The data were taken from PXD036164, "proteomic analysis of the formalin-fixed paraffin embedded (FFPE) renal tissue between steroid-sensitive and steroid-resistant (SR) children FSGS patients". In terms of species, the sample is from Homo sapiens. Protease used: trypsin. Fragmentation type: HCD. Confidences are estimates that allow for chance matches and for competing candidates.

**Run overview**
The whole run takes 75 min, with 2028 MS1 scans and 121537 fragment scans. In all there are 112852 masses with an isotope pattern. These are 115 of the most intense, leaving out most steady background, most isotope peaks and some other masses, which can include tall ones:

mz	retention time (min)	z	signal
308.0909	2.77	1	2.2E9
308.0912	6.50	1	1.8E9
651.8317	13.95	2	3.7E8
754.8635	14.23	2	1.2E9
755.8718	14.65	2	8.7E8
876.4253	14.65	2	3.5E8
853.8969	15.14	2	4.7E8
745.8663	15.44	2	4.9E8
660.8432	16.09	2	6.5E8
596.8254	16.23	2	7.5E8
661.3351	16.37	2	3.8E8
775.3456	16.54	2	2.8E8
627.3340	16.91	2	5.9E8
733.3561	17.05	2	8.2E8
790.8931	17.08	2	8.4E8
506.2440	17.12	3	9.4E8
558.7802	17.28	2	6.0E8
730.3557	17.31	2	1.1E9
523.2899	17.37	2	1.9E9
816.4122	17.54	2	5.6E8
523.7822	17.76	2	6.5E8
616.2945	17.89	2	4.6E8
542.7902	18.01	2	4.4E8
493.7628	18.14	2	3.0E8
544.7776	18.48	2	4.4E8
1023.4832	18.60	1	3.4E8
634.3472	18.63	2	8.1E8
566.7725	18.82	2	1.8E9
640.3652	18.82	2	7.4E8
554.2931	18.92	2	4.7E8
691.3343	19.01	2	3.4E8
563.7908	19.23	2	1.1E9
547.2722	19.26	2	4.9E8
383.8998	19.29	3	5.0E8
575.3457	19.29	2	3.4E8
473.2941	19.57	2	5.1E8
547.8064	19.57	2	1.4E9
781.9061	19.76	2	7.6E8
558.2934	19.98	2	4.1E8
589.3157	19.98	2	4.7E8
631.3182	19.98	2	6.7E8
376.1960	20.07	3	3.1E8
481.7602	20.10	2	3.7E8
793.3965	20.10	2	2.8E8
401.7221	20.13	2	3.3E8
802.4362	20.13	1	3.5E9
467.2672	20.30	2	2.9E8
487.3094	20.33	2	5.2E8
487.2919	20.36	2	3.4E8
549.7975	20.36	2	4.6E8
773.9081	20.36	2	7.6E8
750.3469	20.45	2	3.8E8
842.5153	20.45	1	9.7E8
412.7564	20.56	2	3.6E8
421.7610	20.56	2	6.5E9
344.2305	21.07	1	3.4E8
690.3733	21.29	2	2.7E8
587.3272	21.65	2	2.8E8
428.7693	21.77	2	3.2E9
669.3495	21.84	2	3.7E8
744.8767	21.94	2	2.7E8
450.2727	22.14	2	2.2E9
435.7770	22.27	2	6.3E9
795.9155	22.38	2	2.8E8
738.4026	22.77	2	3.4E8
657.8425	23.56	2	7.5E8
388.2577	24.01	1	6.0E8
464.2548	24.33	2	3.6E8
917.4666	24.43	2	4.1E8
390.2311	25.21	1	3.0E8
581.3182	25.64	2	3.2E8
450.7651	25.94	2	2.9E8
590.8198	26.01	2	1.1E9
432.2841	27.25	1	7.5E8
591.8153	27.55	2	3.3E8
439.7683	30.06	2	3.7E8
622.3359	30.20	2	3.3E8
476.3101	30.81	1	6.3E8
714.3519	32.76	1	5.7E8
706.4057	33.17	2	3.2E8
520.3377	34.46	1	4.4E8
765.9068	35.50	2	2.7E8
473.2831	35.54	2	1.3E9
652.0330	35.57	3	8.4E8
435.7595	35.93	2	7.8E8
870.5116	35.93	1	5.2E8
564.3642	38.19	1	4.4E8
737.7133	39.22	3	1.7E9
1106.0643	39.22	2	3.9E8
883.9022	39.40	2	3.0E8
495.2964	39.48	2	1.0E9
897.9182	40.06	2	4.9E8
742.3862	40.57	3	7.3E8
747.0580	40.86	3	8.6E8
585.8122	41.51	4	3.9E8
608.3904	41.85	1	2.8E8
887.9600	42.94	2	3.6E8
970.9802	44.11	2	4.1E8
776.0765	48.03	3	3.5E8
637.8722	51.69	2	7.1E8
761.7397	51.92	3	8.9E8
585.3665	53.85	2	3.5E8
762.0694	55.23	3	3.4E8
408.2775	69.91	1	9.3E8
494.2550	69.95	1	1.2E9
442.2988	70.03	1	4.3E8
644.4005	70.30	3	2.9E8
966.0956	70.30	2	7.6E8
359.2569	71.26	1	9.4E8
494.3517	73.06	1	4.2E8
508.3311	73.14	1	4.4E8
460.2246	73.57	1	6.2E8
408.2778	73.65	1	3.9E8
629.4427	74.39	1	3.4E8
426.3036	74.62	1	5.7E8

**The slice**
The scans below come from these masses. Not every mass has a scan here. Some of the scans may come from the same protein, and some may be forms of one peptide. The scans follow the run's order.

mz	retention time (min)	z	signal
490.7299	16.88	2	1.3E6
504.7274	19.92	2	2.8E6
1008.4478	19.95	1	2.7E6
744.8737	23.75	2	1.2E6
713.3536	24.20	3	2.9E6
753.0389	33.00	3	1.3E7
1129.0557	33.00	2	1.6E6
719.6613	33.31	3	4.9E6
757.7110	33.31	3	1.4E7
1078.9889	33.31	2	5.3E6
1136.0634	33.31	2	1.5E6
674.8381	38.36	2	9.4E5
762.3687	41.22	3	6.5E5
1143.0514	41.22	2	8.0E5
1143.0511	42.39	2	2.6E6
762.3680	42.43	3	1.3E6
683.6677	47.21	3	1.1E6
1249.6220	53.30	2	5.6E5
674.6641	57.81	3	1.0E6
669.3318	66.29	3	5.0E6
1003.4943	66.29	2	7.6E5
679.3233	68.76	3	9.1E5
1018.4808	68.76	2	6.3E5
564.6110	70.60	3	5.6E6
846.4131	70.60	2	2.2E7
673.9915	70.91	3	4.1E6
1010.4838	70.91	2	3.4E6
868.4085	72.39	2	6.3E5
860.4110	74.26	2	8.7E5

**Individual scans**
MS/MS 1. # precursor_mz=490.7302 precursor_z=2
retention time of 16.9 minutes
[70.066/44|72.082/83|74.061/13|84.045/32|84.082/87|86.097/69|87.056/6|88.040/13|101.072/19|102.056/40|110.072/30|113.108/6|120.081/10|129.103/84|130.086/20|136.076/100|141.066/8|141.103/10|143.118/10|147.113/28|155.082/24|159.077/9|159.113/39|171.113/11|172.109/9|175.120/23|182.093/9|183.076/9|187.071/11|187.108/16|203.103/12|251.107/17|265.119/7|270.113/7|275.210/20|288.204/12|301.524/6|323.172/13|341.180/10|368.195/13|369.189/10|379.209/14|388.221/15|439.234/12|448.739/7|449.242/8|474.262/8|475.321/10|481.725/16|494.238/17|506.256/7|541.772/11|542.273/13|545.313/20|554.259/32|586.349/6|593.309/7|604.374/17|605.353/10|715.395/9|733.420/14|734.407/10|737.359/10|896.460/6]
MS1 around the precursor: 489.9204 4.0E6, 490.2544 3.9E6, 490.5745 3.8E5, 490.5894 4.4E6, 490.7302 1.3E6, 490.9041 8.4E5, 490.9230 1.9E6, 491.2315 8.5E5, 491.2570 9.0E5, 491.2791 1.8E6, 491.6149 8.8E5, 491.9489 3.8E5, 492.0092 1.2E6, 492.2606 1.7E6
Assignments:
| m/z | ion |
|---|---|
| 72.08 | imm. V |
| 84.05 | imm. Q-NH3 |
| 88.04 | imm. D |
| 101.07 | a1 |
| 120.08 | imm. F |
| 175.12 | y1 |
| 369.19 | y7++ |
| 379.21 | y3 |
| 481.73 | precursor-H2O++ |
| 494.24 | y4 |
| 593.31 | y5 |
| 737.36 | y7 |
Interpretation: QDGSVDFGR
ID confidence: 98%

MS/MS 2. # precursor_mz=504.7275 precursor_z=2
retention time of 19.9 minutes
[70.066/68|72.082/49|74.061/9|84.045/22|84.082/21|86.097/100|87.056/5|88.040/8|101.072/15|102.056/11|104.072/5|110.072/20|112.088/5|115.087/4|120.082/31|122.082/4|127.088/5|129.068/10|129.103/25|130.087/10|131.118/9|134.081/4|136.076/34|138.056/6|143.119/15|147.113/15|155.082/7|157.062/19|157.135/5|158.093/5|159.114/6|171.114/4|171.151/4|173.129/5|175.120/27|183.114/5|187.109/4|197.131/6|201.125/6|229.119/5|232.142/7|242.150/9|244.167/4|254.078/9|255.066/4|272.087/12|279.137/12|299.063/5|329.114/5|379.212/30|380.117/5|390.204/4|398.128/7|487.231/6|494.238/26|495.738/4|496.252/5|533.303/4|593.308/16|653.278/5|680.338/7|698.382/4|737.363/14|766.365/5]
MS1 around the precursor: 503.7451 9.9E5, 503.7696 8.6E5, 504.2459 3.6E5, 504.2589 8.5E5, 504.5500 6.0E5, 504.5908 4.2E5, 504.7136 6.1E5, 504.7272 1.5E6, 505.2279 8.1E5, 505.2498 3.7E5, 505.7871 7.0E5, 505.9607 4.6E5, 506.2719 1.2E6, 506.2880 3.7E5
Relative to scan 1, this peptide measures about 27.99 Da heavier. Shared peaks include scan 1's y1, y3, y4, y5 and y7.
Assignments:
| m/z | ion |
|---|---|
| 72.08 | imm. V |
| 84.05 | imm. Q-NH3 |
| 88.04 | imm. D |
| 101.07 | imm. Q |
| 112.09 | imm. R-NH3 |
| 120.08 | imm. F |
| 129.07 | a1 |
| 157.06 | b1 |
| 158.09 | y1-NH3 |
| 175.12 | y1 |
| 232.14 | y2 |
| 254.08 | b2-H2O |
| 255.07 | b2-NH3 |
| 272.09 | b2 |
| 329.11 | b3 |
| 379.21 | y3 |
| 398.13 | b4-H2O |
| 494.24 | y4 |
| 593.31 | y5 |
| 680.34 | y6 |
| 737.36 | y7 |
Interpretation: (+27.99)-QDGSVDFGR
ID confidence: 85%

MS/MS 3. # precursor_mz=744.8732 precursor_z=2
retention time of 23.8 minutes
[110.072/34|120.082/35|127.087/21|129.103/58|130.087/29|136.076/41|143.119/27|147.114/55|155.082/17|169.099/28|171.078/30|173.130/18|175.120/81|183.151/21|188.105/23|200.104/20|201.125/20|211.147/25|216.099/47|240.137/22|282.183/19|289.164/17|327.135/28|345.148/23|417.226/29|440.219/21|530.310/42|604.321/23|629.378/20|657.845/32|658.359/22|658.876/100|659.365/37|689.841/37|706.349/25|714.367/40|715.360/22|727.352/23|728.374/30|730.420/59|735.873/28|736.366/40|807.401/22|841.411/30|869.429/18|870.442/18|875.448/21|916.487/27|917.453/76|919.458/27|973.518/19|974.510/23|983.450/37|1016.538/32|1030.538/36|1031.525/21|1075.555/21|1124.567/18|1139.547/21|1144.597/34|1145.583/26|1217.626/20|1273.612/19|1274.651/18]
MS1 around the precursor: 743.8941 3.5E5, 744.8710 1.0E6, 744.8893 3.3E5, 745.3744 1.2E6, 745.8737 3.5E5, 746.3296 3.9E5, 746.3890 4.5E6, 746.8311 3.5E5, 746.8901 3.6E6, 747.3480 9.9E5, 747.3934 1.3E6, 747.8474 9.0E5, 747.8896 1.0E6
Assignments:
| m/z | ion |
|---|---|
| 175.12 | y1 |
| 188.11 | a2 |
| 216.10 | b2 |
| 289.16 | y2 |
| 327.14 | b3-H2O |
| 417.23 | y3 |
| 530.31 | y4 |
| 629.38 | y5 |
| 730.42 | y6 |
| 916.49 | y7 |
| 973.52 | y8 |
| 1030.54 | y9 |
| 1144.60 | y10 |
| 1273.61 | y11 |
Interpretation: NTENGGWTVIQNR
ID confidence: 99%

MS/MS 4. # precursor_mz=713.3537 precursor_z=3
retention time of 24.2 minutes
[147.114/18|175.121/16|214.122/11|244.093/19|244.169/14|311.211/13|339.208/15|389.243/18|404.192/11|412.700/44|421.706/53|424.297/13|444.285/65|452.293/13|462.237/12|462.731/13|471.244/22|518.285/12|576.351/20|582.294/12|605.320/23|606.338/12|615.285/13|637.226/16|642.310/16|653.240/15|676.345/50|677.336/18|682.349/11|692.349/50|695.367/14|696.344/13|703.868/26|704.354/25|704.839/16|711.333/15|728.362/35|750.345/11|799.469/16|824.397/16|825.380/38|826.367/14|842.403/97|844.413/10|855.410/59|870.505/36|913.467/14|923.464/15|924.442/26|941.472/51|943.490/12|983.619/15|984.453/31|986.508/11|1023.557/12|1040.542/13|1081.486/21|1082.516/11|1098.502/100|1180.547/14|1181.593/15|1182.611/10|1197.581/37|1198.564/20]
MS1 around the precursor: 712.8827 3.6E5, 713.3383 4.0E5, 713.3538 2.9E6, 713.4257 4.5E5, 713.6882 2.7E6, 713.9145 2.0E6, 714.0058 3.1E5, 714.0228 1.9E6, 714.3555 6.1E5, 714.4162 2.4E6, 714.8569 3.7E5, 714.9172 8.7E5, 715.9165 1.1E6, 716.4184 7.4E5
Assignments:
| m/z | ion |
|---|---|
| 147.11 | y1 |
| 214.12 | int. NV |
| 244.09 | int. NE |
| 389.24 | y3 |
| 412.70 | b7-H2O++ |
| 421.71 | b7++ |
| 462.24 | b8-H2O++ |
| 462.73 | b8-NH3++ |
| 471.24 | b8++ |
| 518.29 | y4 |
| 582.29 | b5-NH3 |
| 605.32 | y5 |
| 642.31 | b11++ |
| 692.35 | y6 |
| 711.33 | b6-NH3 |
| 728.36 | b6 |
| 824.40 | b7-H2O |
| 825.38 | b7-NH3 |
| 842.40 | b7 |
| 855.41 | y7 |
| 923.46 | b8-H2O |
| 924.44 | b8-NH3 |
| 941.47 | b8 |
| 984.45 | y8 |
| 1040.54 | b9 |
| 1081.49 | y9-NH3 |
| 1098.50 | y9 |
| 1180.55 | y10-NH3 |
| 1197.58 | y10 |
Interpretation: QVK(+14.02)DNENVVNEYSSELEK
ID confidence: 60%
Alternatives: QVKD(+14.02)NENVVNEYSSELEK [20%]; QVKDNE(+14.02)NVVNEYSSELEK [5%]
Too few site-determining ions to place the modification firmly.

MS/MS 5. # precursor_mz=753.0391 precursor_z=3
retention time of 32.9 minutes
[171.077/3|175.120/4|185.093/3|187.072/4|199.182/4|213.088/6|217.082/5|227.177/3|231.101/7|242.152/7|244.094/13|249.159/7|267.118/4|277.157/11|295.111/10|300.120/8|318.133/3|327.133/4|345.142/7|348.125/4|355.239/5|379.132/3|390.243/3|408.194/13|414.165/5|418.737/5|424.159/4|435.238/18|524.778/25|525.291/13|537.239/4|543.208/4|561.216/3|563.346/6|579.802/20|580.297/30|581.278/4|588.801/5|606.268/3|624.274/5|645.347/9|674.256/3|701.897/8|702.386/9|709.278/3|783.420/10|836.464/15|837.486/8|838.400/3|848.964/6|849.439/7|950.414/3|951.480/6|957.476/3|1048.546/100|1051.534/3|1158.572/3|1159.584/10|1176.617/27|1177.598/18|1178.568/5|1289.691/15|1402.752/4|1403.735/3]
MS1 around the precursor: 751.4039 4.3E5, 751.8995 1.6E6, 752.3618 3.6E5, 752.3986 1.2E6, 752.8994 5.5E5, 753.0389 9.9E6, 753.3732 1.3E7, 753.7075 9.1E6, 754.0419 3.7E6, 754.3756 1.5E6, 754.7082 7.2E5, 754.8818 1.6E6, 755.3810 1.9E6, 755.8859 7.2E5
Assignments:
| m/z | ion |
|---|---|
| 175.12 | y1 |
| 185.09 | int. PD-CO |
| 187.07 | int. GE |
| 199.18 | int. LI-CO |
| 213.09 | int. PD |
| 217.08 | int. SE |
| 227.18 | int. LI |
| 231.10 | int. ET |
| 242.15 | int. IQ |
| 244.09 | b3 |
| 249.16 | int. YL-CO |
| 267.12 | int. MY-CO |
| 277.16 | int. YL |
| 295.11 | int. MY |
| 300.12 | int. PDS |
| 318.13 | int. ETS |
| 327.13 | b4-H2O |
| 345.14 | b4 |
| 348.13 | int. SEM |
| 390.24 | int. YLI |
| 408.19 | int. MYL |
| 414.17 | b5-H2O |
| 418.74 | y7++ |
| 424.16 | int. EMY |
| 435.24 | y3 |
| 524.78 | y9++ |
| 537.24 | int. EMYL |
| 543.21 | b6-H2O |
| 561.22 | b6 |
| 579.80 | y10-H2O++ |
| 580.30 | y10-NH3++ |
| 588.80 | y10++ |
| 645.35 | y11++ |
| 674.26 | b7-H2O |
| 701.90 | y12++ |
| 783.42 | y13++ |
| 836.46 | y7 |
| 951.48 | y8 |
| 1048.55 | y9 |
| 1159.58 | y10-NH3 |
| 1176.62 | y10 |
| 1289.69 | y11 |
| 1402.75 | y12 |
Interpretation: GGETSEMYLIQPDSSVKPYR
ID confidence: 99%

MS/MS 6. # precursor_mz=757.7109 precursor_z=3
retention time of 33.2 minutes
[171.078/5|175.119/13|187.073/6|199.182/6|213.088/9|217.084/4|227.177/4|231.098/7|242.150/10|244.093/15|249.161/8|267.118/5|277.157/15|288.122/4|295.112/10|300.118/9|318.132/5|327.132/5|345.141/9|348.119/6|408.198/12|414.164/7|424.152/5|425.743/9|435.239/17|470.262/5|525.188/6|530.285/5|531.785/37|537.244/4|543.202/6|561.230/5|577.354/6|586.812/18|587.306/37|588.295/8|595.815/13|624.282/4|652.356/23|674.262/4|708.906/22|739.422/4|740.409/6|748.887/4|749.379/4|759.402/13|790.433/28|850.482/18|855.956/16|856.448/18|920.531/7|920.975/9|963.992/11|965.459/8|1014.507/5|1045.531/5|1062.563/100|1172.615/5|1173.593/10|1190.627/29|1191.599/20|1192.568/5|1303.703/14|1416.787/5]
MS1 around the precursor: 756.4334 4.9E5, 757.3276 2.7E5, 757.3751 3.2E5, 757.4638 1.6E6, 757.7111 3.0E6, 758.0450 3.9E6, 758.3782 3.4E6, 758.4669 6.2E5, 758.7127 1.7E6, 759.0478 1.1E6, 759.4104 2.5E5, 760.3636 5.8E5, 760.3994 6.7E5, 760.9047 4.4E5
Relative to scan 5, this peptide measures about 14.02 Da heavier. Shared peaks include that scan's b3, b4, y1 and y3. Moved by the same mass, divided by the ion's charge: scan 5's y7 to 850.48, y7++ to 425.74, y9 to 1062.56, y9++ to 531.79, y10 to 1190.63.
Assignments:
| m/z | ion |
|---|---|
| 175.12 | y1 |
| 187.07 | int. GE |
| 199.18 | int. LI-CO |
| 213.09 | int. PD |
| 217.08 | int. SE |
| 227.18 | int. LI |
| 231.10 | int. ET |
| 242.15 | int. IQ |
| 244.09 | b3 |
| 249.16 | int. YL-CO |
| 267.12 | int. MY-CO |
| 277.16 | int. YL |
| 288.12 | int. GET |
| 295.11 | int. MY |
| 300.12 | int. PDS |
| 318.13 | int. ETS |
| 327.13 | b4-H2O |
| 345.14 | b4 |
| 408.20 | int. MYL |
| 414.16 | b5-H2O |
| 425.74 | y7++ |
| 435.24 | y3 |
| 531.79 | y9++ |
| 537.24 | int. EMYL |
| 543.20 | b6-H2O |
| 577.35 | y4 |
| 586.81 | y10-H2O++ |
| 587.31 | y10-NH3++ |
| 595.82 | y10++ |
| 652.36 | y11++ |
| 708.91 | y12++ |
| 790.43 | y13++ |
| 850.48 | y7 |
| 855.96 | y14++ |
| 963.99 | y16++ |
| 1014.51 | y17++ |
| 1045.53 | y9-NH3 |
| 1062.56 | y9 |
| 1172.62 | y10-H2O |
| 1173.59 | y10-NH3 |
| 1190.63 | y10 |
| 1303.70 | y11 |
| 1416.79 | y12 |
Interpretation: GGETSEMYLIQPDSSVK(+14.02)PYR
ID confidence: 90%

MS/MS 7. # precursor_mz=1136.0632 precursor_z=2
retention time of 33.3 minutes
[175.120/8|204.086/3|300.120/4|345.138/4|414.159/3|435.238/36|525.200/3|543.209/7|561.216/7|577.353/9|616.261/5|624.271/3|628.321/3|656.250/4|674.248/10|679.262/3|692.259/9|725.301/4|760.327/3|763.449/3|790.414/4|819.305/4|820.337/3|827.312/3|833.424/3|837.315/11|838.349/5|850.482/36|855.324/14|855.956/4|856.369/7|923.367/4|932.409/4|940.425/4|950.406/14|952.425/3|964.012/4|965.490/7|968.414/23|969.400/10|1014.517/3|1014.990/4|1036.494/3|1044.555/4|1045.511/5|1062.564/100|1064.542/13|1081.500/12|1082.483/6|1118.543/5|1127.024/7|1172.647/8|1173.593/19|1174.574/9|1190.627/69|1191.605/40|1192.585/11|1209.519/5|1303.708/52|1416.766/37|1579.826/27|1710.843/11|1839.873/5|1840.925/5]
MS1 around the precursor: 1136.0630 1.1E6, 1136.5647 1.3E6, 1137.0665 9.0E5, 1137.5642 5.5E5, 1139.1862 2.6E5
The same neutral mass as scan 6, at another charge and at about the same time. Shared peaks include scan 6's y4, y7, y9, y10, y11, y12, y14++ and y17++.
Assignments:
| m/z | ion |
|---|---|
| 175.12 | y1 |
| 300.12 | int. PDS |
| 345.14 | b4 |
| 414.16 | b5-H2O |
| 435.24 | y3 |
| 543.21 | b6-H2O |
| 561.22 | b6 |
| 577.35 | y4 |
| 674.25 | b7-H2O |
| 692.26 | b7 |
| 763.45 | y6 |
| 837.32 | b8-H2O |
| 850.48 | y7 |
| 855.32 | b8 |
| 855.96 | y14++ |
| 950.41 | b9-H2O |
| 968.41 | b9 |
| 1014.52 | y17++ |
| 1044.56 | y9-H2O |
| 1062.56 | y9 |
| 1081.50 | b10 |
| 1173.59 | y10-NH3 |
| 1190.63 | y10 |
| 1303.71 | y11 |
| 1416.77 | y12 |
| 1579.83 | y13 |
Interpretation: GGETSEMYLIQPDSSVK(+14.02)PYR
ID confidence: 90%

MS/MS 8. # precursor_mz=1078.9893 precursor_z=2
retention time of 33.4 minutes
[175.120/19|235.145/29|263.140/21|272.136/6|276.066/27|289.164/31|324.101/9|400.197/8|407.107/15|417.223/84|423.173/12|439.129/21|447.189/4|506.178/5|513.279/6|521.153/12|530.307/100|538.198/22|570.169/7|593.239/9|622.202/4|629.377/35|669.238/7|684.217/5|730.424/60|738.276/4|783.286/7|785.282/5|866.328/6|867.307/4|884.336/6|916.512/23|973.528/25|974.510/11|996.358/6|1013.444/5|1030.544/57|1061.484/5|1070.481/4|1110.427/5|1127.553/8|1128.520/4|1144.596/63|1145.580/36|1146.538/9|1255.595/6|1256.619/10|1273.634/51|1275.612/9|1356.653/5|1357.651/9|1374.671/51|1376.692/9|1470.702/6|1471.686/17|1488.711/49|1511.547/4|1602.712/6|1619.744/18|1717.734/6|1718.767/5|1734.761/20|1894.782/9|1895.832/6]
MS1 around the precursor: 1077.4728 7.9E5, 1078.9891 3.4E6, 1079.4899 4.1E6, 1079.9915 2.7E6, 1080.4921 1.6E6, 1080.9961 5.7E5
Against scan 3, the neutral mass is about 668.23 Da heavier. Recurring here: that scan's y3, y4, y5, y6, y8, y9, y10 and y11. Shifted by that mass: scan 3's b2 to 884.34 (b7 here).
Assignments:
| m/z | ion |
|---|---|
| 175.12 | y1 |
| 235.15 | a2 |
| 263.14 | b2 |
| 272.14 | y2-NH3 |
| 276.07 | int. C(+57.02)D |
| 289.16 | y2 |
| 324.10 | int. YC(+57.02) |
| 400.20 | y3-NH3 |
| 407.11 | int. C(+57.02)DM |
| 417.22 | y3 |
| 423.17 | b3 |
| 439.13 | int. YC(+57.02)D |
| 513.28 | y4-NH3 |
| 521.15 | int. C(+57.02)DMN |
| 530.31 | y4 |
| 538.20 | b4 |
| 570.17 | int. YC(+57.02)DM |
| 629.38 | y5 |
| 669.24 | b5 |
| 730.42 | y6 |
| 783.29 | b6 |
| 866.33 | b7-H2O |
| 867.31 | b7-NH3 |
| 884.34 | b7 |
| 916.51 | y7 |
| 973.53 | y8 |
| 996.36 | b8-NH3 |
| 1030.54 | y9 |
| 1070.48 | precursor-NH3++ |
| 1127.55 | y10-NH3 |
| 1144.60 | y10 |
| 1256.62 | y11-NH3 |
| 1273.63 | y11 |
| 1356.65 | y12-H2O |
| 1357.65 | y12-NH3 |
| 1374.67 | y12 |
| 1470.70 | y13-H2O |
| 1471.69 | y13-NH3 |
| 1488.71 | y13 |
| 1511.55 | b13-NH3 |
| 1602.71 | y14-NH3 |
| 1619.74 | y14 |
Interpretation: VYC(+57.02)DMNTENGGWTVIQNR
ID confidence: 99%

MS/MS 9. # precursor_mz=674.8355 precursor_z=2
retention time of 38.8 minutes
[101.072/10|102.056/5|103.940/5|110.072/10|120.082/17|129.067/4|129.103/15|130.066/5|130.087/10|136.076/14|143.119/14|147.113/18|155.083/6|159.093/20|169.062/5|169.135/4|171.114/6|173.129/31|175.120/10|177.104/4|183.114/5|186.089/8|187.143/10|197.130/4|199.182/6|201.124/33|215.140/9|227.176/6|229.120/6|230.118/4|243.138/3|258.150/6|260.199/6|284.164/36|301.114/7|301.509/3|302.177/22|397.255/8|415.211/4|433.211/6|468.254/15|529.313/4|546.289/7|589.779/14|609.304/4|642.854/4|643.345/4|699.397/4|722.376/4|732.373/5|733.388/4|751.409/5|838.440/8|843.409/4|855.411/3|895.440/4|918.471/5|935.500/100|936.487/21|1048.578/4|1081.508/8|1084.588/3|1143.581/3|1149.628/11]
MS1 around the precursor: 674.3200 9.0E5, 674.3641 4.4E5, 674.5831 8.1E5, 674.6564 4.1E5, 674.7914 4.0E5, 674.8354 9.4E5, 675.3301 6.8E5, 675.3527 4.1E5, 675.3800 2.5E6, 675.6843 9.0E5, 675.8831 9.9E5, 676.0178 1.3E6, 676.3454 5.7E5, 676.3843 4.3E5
Assignments:
| m/z | ion |
|---|---|
| 102.06 | imm. E |
| 129.10 | y1-H2O |
| 130.09 | y1-NH3 |
| 136.08 | imm. Y |
| 143.12 | a2 |
| 147.11 | y1 |
| 159.09 | imm. W |
| 171.11 | b2 |
| 433.21 | y4 |
| 546.29 | y5 |
| 589.78 | y10++ |
| 732.37 | y6 |
| 895.44 | y7 |
| 1081.51 | y9 |
Interpretation: GLPGEYWLGNDK
ID confidence: 95%

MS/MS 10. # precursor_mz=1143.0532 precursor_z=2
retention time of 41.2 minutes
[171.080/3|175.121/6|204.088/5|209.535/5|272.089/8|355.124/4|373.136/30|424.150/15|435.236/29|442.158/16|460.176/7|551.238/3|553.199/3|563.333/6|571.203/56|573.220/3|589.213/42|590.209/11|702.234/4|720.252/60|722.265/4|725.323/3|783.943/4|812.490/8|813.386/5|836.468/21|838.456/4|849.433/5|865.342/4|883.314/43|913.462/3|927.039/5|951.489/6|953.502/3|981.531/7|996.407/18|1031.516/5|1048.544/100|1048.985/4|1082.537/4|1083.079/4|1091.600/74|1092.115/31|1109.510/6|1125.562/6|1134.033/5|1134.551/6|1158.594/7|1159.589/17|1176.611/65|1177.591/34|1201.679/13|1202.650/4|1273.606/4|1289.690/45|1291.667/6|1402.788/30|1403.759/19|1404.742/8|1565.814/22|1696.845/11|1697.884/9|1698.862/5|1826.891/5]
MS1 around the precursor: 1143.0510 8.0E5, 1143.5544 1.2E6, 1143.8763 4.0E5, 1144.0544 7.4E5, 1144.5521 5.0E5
Relative to scan 5, the neutral mass is about 28.00 Da heavier. The peaks in common include that scan's y1, y3, y7, y8, y9, y10 and y11. Shifted by that mass: scan 5's b3 to 272.09, b4 to 373.14, b6 to 589.21.
Assignments:
| m/z | ion |
|---|---|
| 175.12 | y1 |
| 272.09 | b3 |
| 355.12 | b4-H2O |
| 373.14 | b4 |
| 435.24 | y3 |
| 442.16 | b5-H2O |
| 460.18 | b5 |
| 563.33 | y4 |
| 571.20 | b6-H2O |
| 589.21 | b6 |
| 702.23 | b7-H2O |
| 720.25 | b7 |
| 836.47 | y7 |
| 883.31 | b8 |
| 913.46 | y15++ |
| 951.49 | y8 |
| 996.41 | b9 |
| 1031.52 | y9-NH3 |
| 1048.54 | y9 |
| 1134.03 | precursor-H2O++ |
| 1158.59 | y10-H2O |
| 1159.59 | y10-NH3 |
| 1176.61 | y10 |
| 1289.69 | y11 |
| 1402.79 | y12 |
| 1565.81 | y13 |
Interpretation: (+27.99)-GGETSEMYLIQPDSSVKPYR
ID confidence: 90%

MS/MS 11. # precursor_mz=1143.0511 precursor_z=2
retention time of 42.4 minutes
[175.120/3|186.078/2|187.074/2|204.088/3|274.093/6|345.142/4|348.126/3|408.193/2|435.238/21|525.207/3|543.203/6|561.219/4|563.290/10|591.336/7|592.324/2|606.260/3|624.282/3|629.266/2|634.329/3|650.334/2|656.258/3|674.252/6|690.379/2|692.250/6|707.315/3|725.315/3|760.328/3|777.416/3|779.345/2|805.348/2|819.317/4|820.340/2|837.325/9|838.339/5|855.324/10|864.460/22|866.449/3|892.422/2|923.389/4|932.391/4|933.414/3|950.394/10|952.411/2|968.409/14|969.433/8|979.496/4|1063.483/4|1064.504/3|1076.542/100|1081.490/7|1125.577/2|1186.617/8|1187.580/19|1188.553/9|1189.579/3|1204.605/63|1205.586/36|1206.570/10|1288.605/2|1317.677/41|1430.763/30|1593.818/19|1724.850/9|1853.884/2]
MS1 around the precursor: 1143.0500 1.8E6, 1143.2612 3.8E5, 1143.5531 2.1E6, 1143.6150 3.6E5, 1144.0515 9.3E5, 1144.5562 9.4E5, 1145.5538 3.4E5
Compared with scan 5, this peptide measures about 27.99 Da heavier. Recurring here: that scan's b4, b6, y1 and y3. Shifted by that mass: scan 5's y7 to 864.46, y9 to 1076.54, y10 to 1204.61, y11 to 1317.68, y12 to 1430.76.
Assignments:
| m/z | ion |
|---|---|
| 175.12 | y1 |
| 187.07 | int. GE |
| 345.14 | b4 |
| 348.13 | int. SEM |
| 435.24 | y3 |
| 543.20 | b6-H2O |
| 561.22 | b6 |
| 591.34 | y4 |
| 650.33 | y11-H2O++ |
| 674.25 | b7-H2O |
| 692.25 | b7 |
| 777.42 | y6 |
| 855.32 | b8 |
| 864.46 | y7 |
| 950.39 | b9-H2O |
| 968.41 | b9 |
| 979.50 | y8 |
| 1063.48 | b10-H2O |
| 1076.54 | y9 |
| 1081.49 | b10 |
| 1187.58 | y10-NH3 |
| 1204.61 | y10 |
| 1288.61 | b12-H2O |
| 1317.68 | y11 |
| 1430.76 | y12 |
| 1593.82 | y13 |
| 1724.85 | y14 |
| 1853.88 | y15 |
Interpretation: GGETSEMYLIQPDSSVK(+27.99)PYR
ID confidence: 90%

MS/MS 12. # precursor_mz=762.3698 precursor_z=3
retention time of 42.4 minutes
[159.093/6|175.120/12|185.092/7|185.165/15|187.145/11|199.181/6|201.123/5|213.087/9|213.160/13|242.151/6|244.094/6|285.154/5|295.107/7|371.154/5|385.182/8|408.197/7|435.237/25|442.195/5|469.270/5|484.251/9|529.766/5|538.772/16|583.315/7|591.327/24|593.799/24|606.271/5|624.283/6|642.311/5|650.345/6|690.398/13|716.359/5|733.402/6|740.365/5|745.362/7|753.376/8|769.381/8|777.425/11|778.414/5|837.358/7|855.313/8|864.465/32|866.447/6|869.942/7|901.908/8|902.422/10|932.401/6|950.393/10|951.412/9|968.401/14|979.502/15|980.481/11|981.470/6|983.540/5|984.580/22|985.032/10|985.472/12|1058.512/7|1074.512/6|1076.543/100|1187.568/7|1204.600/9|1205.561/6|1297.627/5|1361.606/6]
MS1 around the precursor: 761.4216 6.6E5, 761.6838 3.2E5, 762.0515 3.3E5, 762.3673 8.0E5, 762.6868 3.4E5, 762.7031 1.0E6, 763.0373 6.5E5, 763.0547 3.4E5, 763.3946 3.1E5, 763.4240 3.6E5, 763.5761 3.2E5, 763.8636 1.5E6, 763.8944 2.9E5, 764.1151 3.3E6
Same neutral mass as scan 11, in a different charge state and at about the same time. Recurring here: that scan's y1, y3, y4, y6, y7, y8, y9 and y10.
Assignments:
| m/z | ion |
|---|---|
| 175.12 | y1 |
| 185.09 | int. PD-CO |
| 213.09 | int. PD |
| 242.15 | int. IQ |
| 244.09 | b3 |
| 408.20 | int. MYL |
| 435.24 | y3 |
| 529.77 | y9-H2O++ |
| 538.77 | y9++ |
| 591.33 | y4 |
| 593.80 | y10-H2O++ |
| 642.31 | int. PDSSVK(+27.99) |
| 650.35 | y11-H2O++ |
| 690.40 | y5 |
| 777.43 | y6 |
| 855.31 | b8 |
| 864.47 | y7 |
| 950.39 | b9-H2O |
| 968.40 | b9 |
| 979.50 | y8 |
| 1058.51 | y9-H2O |
| 1076.54 | y9 |
| 1187.57 | y10-NH3 |
| 1204.60 | y10 |
Interpretation: GGETSEMYLIQPDSSVK(+27.99)PYR
ID confidence: 90%

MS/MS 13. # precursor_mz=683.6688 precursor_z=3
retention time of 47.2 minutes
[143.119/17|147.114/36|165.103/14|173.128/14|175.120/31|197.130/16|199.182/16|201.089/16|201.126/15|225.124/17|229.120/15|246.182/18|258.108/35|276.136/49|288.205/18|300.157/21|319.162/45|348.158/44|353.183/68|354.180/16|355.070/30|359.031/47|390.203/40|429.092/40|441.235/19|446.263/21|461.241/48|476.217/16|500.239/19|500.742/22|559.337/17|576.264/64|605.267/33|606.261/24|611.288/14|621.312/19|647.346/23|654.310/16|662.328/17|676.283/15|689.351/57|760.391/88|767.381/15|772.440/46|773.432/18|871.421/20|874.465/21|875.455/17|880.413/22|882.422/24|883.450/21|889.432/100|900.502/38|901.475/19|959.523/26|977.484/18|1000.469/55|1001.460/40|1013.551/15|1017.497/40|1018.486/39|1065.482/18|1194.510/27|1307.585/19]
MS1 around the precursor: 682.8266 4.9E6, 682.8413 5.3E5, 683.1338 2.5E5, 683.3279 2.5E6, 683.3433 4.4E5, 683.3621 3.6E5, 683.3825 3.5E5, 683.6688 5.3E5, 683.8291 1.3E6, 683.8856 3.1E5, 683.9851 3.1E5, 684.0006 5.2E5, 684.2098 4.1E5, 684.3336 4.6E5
Assignments:
| m/z | ion |
|---|---|
| 147.11 | y1 |
| 319.16 | y3 |
| 611.29 | b6-H2O |
| 654.31 | y10++ |
| 767.38 | y12++ |
| 882.42 | y14++ |
| 1065.48 | y8 |
| 1194.51 | y9 |
| 1307.59 | y10 |
Interpretation: MGPTELLIEME(+57.02)DWKGDK
ID confidence: 10%
Alternatives: MGPTELLIEM(+57.02)EDWKGDK [10%]; MGPTELLIEMED(+57.02)WKGDK [10%]; MGPTELLIEMEDWK(+57.02)GDK [5%]
Too few site-determining ions to place the modification firmly.

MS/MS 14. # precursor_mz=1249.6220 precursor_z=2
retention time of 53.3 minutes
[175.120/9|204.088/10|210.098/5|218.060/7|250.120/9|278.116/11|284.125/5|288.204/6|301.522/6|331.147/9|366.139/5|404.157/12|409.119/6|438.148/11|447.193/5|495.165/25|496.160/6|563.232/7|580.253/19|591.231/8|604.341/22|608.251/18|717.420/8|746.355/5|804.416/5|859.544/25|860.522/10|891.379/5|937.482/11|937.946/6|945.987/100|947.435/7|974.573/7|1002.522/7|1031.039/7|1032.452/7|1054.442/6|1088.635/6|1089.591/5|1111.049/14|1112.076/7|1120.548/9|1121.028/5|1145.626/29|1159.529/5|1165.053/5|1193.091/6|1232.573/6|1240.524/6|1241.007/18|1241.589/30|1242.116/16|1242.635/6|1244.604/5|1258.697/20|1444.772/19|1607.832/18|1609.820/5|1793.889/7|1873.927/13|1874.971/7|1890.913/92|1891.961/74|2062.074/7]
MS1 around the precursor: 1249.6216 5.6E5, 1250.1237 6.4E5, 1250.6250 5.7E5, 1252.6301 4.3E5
Assignments:
| m/z | ion |
|---|---|
| 175.12 | y1 |
| 218.06 | int. C(+57.02)G |
| 250.12 | a2 |
| 278.12 | b2 |
| 284.13 | int. PGE |
| 438.15 | b3 |
| 495.17 | b4 |
| 580.25 | a5 |
| 591.23 | b5-NH3 |
| 604.34 | y5 |
| 608.25 | b5 |
| 717.42 | y6 |
| 746.36 | int. PGEYWL |
| 804.42 | y13++ |
| 859.54 | y7 |
| 891.38 | b8 |
| 937.48 | y16-NH3++ |
| 945.99 | y16++ |
| 974.57 | y8 |
| 1002.52 | y17++ |
| 1031.04 | y18++ |
| 1054.44 | b9 |
| 1111.05 | y19++ |
| 1145.63 | y10 |
| 1240.52 | b10 |
| 1258.70 | y11 |
| 1444.77 | y12 |
| 1607.83 | y13 |
| 1793.89 | y15 |
| 1873.93 | y16-NH3 |
Interpretation: NYC(+57.02)GLPGEYWLGNDK(+14.02)ISQLTR
ID confidence: 90%

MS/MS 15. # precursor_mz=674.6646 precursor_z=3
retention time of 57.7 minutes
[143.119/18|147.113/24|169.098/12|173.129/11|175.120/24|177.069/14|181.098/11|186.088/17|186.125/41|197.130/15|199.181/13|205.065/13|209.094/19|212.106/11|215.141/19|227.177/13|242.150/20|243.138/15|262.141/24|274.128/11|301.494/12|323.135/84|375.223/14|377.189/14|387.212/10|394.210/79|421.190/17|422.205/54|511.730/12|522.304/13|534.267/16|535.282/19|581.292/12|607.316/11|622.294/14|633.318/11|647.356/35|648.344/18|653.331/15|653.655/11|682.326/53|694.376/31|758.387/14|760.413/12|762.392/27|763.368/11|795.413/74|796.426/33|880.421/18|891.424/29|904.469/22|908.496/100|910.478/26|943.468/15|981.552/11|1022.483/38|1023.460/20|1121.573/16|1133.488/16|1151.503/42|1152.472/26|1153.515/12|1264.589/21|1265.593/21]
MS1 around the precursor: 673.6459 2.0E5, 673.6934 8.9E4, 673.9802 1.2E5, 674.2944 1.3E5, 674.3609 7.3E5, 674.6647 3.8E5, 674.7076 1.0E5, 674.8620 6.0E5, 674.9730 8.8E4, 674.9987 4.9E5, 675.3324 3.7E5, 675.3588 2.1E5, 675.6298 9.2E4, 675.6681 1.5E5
Assignments:
| m/z | ion |
|---|---|
| 147.11 | y1 |
| 177.07 | a2 |
| 205.07 | b2 |
| 262.14 | y2 |
| 511.73 | y8++ |
| 581.29 | b6-CH4SO |
| 647.36 | y5 |
| 653.33 | precursor-CH4SO+++ |
| 694.38 | b7-CH4SO |
| 758.39 | b7 |
| 762.39 | y6 |
| 891.42 | y7 |
| 1133.49 | y9-H2O |
| 1151.50 | y9 |
| 1264.59 | y10 |
| 1265.59 | y10 13C |
Interpretation: M(+15.99)GPTELLIEMEDWK(+14.02)GDK
ID confidence: 80%

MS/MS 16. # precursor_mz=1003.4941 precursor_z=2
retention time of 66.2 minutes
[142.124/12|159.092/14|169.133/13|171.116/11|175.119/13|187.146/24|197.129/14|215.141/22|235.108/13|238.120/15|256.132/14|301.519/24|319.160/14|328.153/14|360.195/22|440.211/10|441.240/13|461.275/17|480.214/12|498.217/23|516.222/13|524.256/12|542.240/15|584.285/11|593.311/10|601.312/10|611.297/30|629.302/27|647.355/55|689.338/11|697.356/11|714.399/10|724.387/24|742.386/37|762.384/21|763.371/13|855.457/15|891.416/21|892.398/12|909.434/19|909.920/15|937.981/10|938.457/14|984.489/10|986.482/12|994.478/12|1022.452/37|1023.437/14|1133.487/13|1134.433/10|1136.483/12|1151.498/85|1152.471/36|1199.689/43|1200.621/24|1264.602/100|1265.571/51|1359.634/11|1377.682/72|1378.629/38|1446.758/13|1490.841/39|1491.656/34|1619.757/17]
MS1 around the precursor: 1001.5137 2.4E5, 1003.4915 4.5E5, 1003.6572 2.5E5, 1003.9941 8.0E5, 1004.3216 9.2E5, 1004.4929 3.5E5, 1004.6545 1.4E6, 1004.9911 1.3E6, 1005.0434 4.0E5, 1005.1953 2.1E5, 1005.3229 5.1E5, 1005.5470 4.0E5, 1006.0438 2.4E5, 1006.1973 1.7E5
Assignments:
| m/z | ion |
|---|---|
| 159.09 | imm. W |
| 238.12 | int. GPT-H2O |
| 256.13 | int. GPT |
| 319.16 | y3 |
| 328.15 | int. PTE |
| 441.24 | int. PTEL |
| 461.28 | y4 |
| 516.22 | b5 |
| 611.30 | b6-H2O |
| 629.30 | b6 |
| 647.36 | y5 |
| 689.34 | y11++ |
| 724.39 | b7-H2O |
| 742.39 | b7 |
| 762.38 | y6 |
| 855.46 | b8 |
| 891.42 | y7 |
| 937.98 | y16++ |
| 984.49 | b9 |
| 994.48 | precursor-H2O++ |
| 1022.45 | y8 |
| 1133.49 | y9-H2O |
| 1151.50 | y9 |
| 1264.60 | y10 |
| 1359.63 | b12 |
| 1377.68 | y11 |
Interpretation: MGPTELLIEMEDWK(+14.02)GDK
ID confidence: 90%

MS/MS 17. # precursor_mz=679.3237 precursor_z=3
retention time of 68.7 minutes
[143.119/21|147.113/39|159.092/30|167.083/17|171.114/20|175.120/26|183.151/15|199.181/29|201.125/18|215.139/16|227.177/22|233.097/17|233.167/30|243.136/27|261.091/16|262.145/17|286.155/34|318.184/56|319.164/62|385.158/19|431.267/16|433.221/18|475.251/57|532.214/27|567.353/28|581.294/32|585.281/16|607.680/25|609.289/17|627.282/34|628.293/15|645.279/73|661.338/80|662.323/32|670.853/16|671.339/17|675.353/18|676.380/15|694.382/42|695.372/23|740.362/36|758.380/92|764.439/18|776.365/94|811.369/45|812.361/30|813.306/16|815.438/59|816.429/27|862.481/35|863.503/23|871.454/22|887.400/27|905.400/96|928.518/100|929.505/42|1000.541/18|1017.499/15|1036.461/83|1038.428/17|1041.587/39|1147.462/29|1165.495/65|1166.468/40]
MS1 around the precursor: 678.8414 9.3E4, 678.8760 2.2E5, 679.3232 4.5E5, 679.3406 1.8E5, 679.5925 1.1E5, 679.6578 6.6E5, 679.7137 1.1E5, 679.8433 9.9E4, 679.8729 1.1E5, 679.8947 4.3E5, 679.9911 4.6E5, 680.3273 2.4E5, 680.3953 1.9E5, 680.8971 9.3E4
Assignments:
| m/z | ion |
|---|---|
| 147.11 | y1 |
| 159.09 | imm. W |
| 199.18 | int. LL-CO |
| 215.14 | int. EL-CO |
| 227.18 | int. LL |
| 233.10 | int. EM-CO |
| 243.14 | int. EL |
| 261.09 | int. EM |
| 262.15 | y2 |
| 319.16 | y3 |
| 385.16 | b4-H2O |
| 475.25 | y4 |
| 532.21 | b5 |
| 581.29 | b6-CH4SO |
| 627.28 | b6-H2O |
| 645.28 | b6 |
| 661.34 | y5 |
| 694.38 | b7-CH4SO |
| 740.36 | b7-H2O |
| 758.38 | b7 |
| 776.37 | y6 |
| 871.45 | b8 |
| 887.40 | y7-H2O |
| 905.40 | y7 |
| 1036.46 | y8 |
| 1147.46 | y9-H2O |
| 1165.50 | y9 |
Interpretation: M(+15.99)GPTELLIEMEDWK(+27.99)GDK
ID confidence: 65%
Alternatives: MGP(+15.99)TELLIEMEDWK(+27.99)GDK [25%]
Too few site-determining ions to place the modification firmly.

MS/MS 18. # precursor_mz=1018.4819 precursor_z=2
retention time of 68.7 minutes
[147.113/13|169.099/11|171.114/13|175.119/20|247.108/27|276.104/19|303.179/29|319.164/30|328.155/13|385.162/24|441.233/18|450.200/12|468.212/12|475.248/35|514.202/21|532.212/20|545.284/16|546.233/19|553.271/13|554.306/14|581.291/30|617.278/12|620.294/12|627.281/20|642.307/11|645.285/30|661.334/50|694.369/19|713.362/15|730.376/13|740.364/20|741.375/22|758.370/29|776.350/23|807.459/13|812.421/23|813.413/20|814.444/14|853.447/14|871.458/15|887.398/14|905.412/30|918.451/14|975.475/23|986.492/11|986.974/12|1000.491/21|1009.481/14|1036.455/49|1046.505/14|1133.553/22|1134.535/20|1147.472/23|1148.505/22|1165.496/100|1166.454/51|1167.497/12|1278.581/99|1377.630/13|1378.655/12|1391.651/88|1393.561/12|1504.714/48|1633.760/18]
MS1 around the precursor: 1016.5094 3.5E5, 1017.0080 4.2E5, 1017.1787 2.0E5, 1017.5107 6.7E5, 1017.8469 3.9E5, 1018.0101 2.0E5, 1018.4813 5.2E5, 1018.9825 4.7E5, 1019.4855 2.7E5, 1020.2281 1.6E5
Assignments:
| m/z | ion |
|---|---|
| 147.11 | y1 |
| 319.16 | y3 |
| 441.23 | int. PTEL |
| 468.21 | b5-CH4SO |
| 475.25 | y4 |
| 514.20 | b5-H2O |
| 532.21 | b5 |
| 581.29 | b6-CH4SO |
| 627.28 | b6-H2O |
| 645.29 | b6 |
| 661.33 | y5 |
| 730.38 | a7 |
| 740.36 | b7-H2O |
| 758.37 | b7 |
| 776.35 | y6 |
| 807.46 | b8-CH4SO |
| 853.45 | b8-H2O |
| 871.46 | b8 |
| 887.40 | y7-H2O |
| 905.41 | y7 |
| 1000.49 | b9 |
| 1009.48 | precursor-H2O++ |
| 1036.46 | y8 |
| 1147.47 | y9-H2O |
| 1165.50 | y9 |
| 1278.58 | y10 |
| 1391.65 | y11 |
| 1504.71 | y12 |
| 1633.76 | y13 |
Interpretation: M(+15.99)GPTELLIEMEDWK(+27.99)GDK
ID confidence: 70%
Alternatives: MGP(+15.99)TELLIEMEDWK(+27.99)GDK [20%]
Too few site-determining ions to place the modification firmly.

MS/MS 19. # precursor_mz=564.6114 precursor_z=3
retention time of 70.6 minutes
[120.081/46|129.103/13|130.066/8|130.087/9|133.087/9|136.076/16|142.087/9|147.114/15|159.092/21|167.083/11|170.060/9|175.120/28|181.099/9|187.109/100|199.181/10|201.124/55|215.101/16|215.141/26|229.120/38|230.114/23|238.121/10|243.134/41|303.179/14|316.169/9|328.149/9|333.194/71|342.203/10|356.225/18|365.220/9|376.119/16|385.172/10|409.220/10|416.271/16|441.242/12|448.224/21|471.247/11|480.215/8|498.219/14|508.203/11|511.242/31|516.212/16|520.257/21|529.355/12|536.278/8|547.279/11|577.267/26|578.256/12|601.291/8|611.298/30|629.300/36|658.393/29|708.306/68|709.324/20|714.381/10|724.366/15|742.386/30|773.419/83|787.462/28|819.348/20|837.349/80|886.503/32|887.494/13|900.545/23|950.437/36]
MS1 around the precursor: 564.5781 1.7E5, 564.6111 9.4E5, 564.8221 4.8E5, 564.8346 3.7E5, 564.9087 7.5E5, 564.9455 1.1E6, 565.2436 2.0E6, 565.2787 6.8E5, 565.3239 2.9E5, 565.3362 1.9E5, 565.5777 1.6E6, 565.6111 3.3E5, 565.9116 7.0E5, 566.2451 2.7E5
Against scan 16, the neutral mass is about 314.16 Da lighter. The peaks in common include scan 16's b5, b6 and b7. Shifted by that mass: scan 16's y4 to 147.11 (y1 here), y5 to 333.19 (y2 here), y6 to 448.22 (y3 here), y7 to 577.27 (y4 here), y8 to 708.31 (y5 here).
Assignments:
| m/z | ion |
|---|---|
| 129.10 | y1-H2O |
| 130.09 | y1-NH3 |
| 147.11 | y1 |
| 159.09 | imm. W |
| 316.17 | y2-NH3 |
| 333.19 | y2 |
| 376.12 | int. MED |
| 385.17 | int. GPTE |
| 448.22 | y3 |
| 516.21 | b5 |
| 577.27 | y4 |
| 629.30 | b6 |
| 708.31 | y5 |
| 724.37 | b7-H2O |
| 742.39 | b7 |
| 819.35 | y6-H2O |
| 837.35 | y6 |
| 950.44 | y7 |
Interpretation: MGPTELLIEMEDWK
ID confidence: 99%

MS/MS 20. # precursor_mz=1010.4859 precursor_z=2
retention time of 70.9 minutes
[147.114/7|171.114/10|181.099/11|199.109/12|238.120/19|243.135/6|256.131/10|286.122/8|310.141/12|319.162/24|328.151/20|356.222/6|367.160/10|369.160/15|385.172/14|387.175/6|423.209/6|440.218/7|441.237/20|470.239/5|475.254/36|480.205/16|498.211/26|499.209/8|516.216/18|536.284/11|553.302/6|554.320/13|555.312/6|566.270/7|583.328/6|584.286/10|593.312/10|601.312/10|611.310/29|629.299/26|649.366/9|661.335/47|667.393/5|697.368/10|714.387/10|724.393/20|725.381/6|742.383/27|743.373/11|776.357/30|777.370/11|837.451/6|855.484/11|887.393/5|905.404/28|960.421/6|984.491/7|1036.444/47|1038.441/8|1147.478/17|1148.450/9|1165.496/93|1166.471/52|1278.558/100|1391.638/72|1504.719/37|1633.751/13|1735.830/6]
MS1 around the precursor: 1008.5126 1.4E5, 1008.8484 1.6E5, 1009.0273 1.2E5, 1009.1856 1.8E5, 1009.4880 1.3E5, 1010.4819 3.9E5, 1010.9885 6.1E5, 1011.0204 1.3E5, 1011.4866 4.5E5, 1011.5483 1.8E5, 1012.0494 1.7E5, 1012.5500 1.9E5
Compared with scan 16, this peptide measures about 13.98 Da heavier. Shared peaks include scan 16's b5, b6, b7 and y3. Shifted by that mass: that scan's y4 to 475.25, y5 to 661.34, y6 to 776.36, y7 to 905.40, y8 to 1036.44.
Assignments:
| m/z | ion |
|---|---|
| 147.11 | y1 |
| 171.11 | int. PT-CO |
| 181.10 | int. PT-H2O |
| 199.11 | int. PT |
| 238.12 | int. GPT-H2O |
| 243.14 | int. EL |
| 256.13 | int. GPT |
| 286.12 | b3 |
| 310.14 | int. PTE-H2O |
| 319.16 | y3 |
| 328.15 | int. PTE |
| 356.22 | int. ELL |
| 369.16 | b4-H2O |
| 385.17 | int. GPTE |
| 387.18 | b4 |
| 441.24 | int. PTEL |
| 475.25 | y4 |
| 498.21 | b5-H2O |
| 516.22 | b5 |
| 554.32 | int. PTELL |
| 629.30 | b6 |
| 661.34 | y5 |
| 714.39 | a7 |
| 742.38 | b7 |
| 776.36 | y6 |
| 837.45 | b8-H2O |
| 887.39 | y7-H2O |
| 905.40 | y7 |
| 1036.44 | y8 |
| 1147.48 | y9-H2O |
| 1148.45 | y9-NH3 |
| 1165.50 | y9 |
| 1278.56 | y10 |
| 1391.64 | y11 |
| 1504.72 | y12 |
Interpretation: MGPTELLIEMEDWK(+27.99)GDK
ID confidence: 90%

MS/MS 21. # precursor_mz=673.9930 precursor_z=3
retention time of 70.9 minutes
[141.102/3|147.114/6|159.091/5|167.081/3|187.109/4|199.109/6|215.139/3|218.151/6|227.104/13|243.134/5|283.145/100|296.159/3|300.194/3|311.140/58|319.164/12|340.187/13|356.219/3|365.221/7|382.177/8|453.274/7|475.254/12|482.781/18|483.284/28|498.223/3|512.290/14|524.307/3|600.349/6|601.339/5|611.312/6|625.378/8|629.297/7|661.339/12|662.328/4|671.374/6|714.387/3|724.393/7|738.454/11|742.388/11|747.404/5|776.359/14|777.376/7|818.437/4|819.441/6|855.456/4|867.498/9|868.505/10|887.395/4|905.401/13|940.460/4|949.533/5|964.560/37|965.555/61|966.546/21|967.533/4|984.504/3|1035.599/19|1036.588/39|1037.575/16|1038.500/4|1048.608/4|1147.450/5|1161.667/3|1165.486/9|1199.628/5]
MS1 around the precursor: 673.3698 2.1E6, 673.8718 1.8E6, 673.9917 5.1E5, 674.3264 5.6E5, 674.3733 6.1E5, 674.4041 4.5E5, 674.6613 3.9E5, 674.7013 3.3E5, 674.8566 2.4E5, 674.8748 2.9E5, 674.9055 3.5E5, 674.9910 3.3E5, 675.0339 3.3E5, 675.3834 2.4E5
The same neutral mass as scan 20, in a different charge state and at about the same time. Shared peaks include that scan's b7, y1, y3, y4, y5, y6, y7 and y9.
Assignments:
| m/z | ion |
|---|---|
| 147.11 | y1 |
| 159.09 | imm. W |
| 319.16 | y3 |
| 475.25 | y4 |
| 629.30 | b6 |
| 661.34 | y5 |
| 714.39 | a7 |
| 742.39 | b7 |
| 776.36 | y6 |
| 855.46 | b8 |
| 887.40 | y7-H2O |
| 905.40 | y7 |
| 984.50 | b9 |
| 1147.45 | y9-H2O |
| 1165.49 | y9 |
Interpretation: MGPTELLIEMEDWK(+27.99)GDK
ID confidence: 85%

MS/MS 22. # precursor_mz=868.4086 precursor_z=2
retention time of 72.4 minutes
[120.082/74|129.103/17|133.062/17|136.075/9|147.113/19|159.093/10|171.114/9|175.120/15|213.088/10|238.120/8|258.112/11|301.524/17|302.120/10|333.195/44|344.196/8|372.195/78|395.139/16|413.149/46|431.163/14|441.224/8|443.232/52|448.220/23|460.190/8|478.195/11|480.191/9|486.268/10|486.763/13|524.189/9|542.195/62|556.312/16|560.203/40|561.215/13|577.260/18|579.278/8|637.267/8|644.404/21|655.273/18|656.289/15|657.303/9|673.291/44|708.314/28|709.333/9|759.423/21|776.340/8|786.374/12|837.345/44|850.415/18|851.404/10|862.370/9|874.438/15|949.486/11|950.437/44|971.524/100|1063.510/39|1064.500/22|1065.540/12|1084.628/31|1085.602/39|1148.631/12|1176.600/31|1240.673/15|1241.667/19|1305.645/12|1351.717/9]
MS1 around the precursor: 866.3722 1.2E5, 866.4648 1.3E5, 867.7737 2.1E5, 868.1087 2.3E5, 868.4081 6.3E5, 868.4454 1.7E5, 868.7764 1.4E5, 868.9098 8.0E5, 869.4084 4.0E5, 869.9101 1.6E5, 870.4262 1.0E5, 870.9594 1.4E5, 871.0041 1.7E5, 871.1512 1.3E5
Assignments:
| m/z | ion |
|---|---|
| 129.10 | y1-H2O |
| 147.11 | y1 |
| 159.09 | imm. W |
| 302.12 | a3 |
| 333.20 | y2 |
| 413.15 | b4-H2O |
| 431.16 | b4 |
| 448.22 | y3 |
| 542.20 | b5-H2O |
| 560.20 | b5 |
| 577.26 | y4 |
| 655.27 | b6-H2O |
| 673.29 | b6 |
| 708.31 | y5 |
| 786.37 | b7 |
| 837.35 | y6 |
| 950.44 | y7 |
| 1063.51 | y8 |
| 1176.60 | y9 |
| 1305.65 | y10 |
Interpretation: (+27.99)-MGP(+15.99)TELLIEMEDWK
ID confidence: 40%
Alternatives: (+27.99)-M(+15.99)GPTELLIEMEDWK [40%]
Too few site-determining ions to place the modification firmly.

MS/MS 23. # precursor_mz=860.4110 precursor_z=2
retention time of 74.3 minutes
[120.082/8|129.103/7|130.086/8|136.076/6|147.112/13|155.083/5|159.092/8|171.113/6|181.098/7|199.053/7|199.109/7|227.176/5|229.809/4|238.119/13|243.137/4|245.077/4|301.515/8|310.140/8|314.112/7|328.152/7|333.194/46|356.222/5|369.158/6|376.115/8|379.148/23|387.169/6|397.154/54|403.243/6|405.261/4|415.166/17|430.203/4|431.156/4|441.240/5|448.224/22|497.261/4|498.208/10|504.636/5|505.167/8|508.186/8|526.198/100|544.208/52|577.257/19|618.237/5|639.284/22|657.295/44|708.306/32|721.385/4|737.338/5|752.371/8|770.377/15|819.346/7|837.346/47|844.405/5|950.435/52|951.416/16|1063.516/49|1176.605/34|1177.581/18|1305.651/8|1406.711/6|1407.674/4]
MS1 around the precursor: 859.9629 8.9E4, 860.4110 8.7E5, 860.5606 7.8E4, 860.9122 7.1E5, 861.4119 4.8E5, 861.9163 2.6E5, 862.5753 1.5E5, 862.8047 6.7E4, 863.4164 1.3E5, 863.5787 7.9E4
Relative to scan 19, the neutral mass is about 28.00 Da heavier. Recurring here: scan 19's y1, y2, y3, y4, y5, y6 and y7. Moved by the same mass: that scan's b5 to 544.21, b6 to 657.30, b7 to 770.38.
Assignments:
| m/z | ion |
|---|---|
| 129.10 | y1-H2O |
| 130.09 | y1-NH3 |
| 147.11 | y1 |
| 155.08 | int. GP |
| 159.09 | imm. W |
| 171.11 | int. PT-CO |
| 181.10 | int. PT-H2O |
| 199.05 | b2-H2O |
| 199.11 | int. PT |
| 227.18 | int. LL |
| 243.14 | int. EL |
| 245.08 | int. ED |
| 310.14 | int. PTE-H2O |
| 314.11 | b3 |
| 328.15 | int. PTE |
| 333.19 | y2 |
| 387.17 | a4 |
| 397.15 | b4-H2O |
| 415.17 | b4 |
| 430.20 | y3-H2O |
| 431.16 | int. EDW |
| 448.22 | y3 |
| 526.20 | b5-H2O |
| 544.21 | b5 |
| 577.26 | y4 |
| 639.28 | b6-H2O |
| 657.30 | b6 |
| 708.31 | y5 |
| 752.37 | y12++ |
| 770.38 | b7 |
| 819.35 | y6-H2O |
| 837.35 | y6 |
| 950.44 | y7 |
| 1063.52 | y8 |
| 1176.61 | y9 |
| 1305.65 | y10 |
| 1406.71 | y11 |
Interpretation: (+27.99)-MGPTELLIEMEDWK
ID confidence: 90%

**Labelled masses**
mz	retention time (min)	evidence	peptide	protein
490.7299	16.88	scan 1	QDGSVDFGR	FGB
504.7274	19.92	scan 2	(+27.99)-QDGSVDFGR	FGB
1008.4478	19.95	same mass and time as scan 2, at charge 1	(+27.99)-QDGSVDFGR	FGB
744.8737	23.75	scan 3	NTENGGWTVIQNR	FGB
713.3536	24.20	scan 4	QVK(+14.02)DNENVVNEYSSELEK (site uncertain)	FGB
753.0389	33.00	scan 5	GGETSEMYLIQPDSSVKPYR	FGB
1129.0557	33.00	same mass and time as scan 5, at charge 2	GGETSEMYLIQPDSSVKPYR	FGB
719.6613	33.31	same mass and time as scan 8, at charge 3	VYC(+57.02)DMNTENGGWTVIQNR	FGB
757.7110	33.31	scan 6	GGETSEMYLIQPDSSVK(+14.02)PYR	FGB
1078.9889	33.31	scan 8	VYC(+57.02)DMNTENGGWTVIQNR	FGB
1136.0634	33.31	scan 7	GGETSEMYLIQPDSSVK(+14.02)PYR	FGB
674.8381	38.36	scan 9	GLPGEYWLGNDK	FGB
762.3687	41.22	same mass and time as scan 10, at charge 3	(+27.99)-GGETSEMYLIQPDSSVKPYR	FGB
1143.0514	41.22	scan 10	(+27.99)-GGETSEMYLIQPDSSVKPYR	FGB
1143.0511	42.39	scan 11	GGETSEMYLIQPDSSVK(+27.99)PYR	FGB
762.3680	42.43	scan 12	GGETSEMYLIQPDSSVK(+27.99)PYR	FGB
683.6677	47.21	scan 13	MGPTELLIEME(+57.02)DWKGDK (only a guess)	FGB, if the peptide is right
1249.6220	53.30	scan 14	NYC(+57.02)GLPGEYWLGNDK(+14.02)ISQLTR	FGB
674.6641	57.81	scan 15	M(+15.99)GPTELLIEMEDWK(+14.02)GDK (uncertain)	FGB, if the peptide is right
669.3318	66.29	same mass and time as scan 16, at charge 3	MGPTELLIEMEDWK(+14.02)GDK	FGB
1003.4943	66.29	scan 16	MGPTELLIEMEDWK(+14.02)GDK	FGB
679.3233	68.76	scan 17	M(+15.99)GPTELLIEMEDWK(+27.99)GDK (site uncertain)	FGB
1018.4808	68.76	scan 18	M(+15.99)GPTELLIEMEDWK(+27.99)GDK (site uncertain)	FGB
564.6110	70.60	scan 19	MGPTELLIEMEDWK	FGB
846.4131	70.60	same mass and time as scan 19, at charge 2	MGPTELLIEMEDWK	FGB
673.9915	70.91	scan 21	MGPTELLIEMEDWK(+27.99)GDK	FGB
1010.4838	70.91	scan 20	MGPTELLIEMEDWK(+27.99)GDK	FGB
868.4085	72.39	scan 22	(+27.99)-MGP(+15.99)TELLIEMEDWK (site uncertain)	FGB
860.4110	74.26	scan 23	(+27.99)-MGPTELLIEMEDWK	FGB

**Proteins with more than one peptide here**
- Scans 1, 2, 3, 4, 5, 6, 7, 8, 9, 10, 11, 12, 14, 16, 17, 18, 19, 20, 21, 22 and 23: 9 peptides of Fibrinogen beta chain (FGB, P02675). These scans cover residues 161-178, 248-294 and 314-351 of its 491 residues. Scans 13 and 15 may belong here too.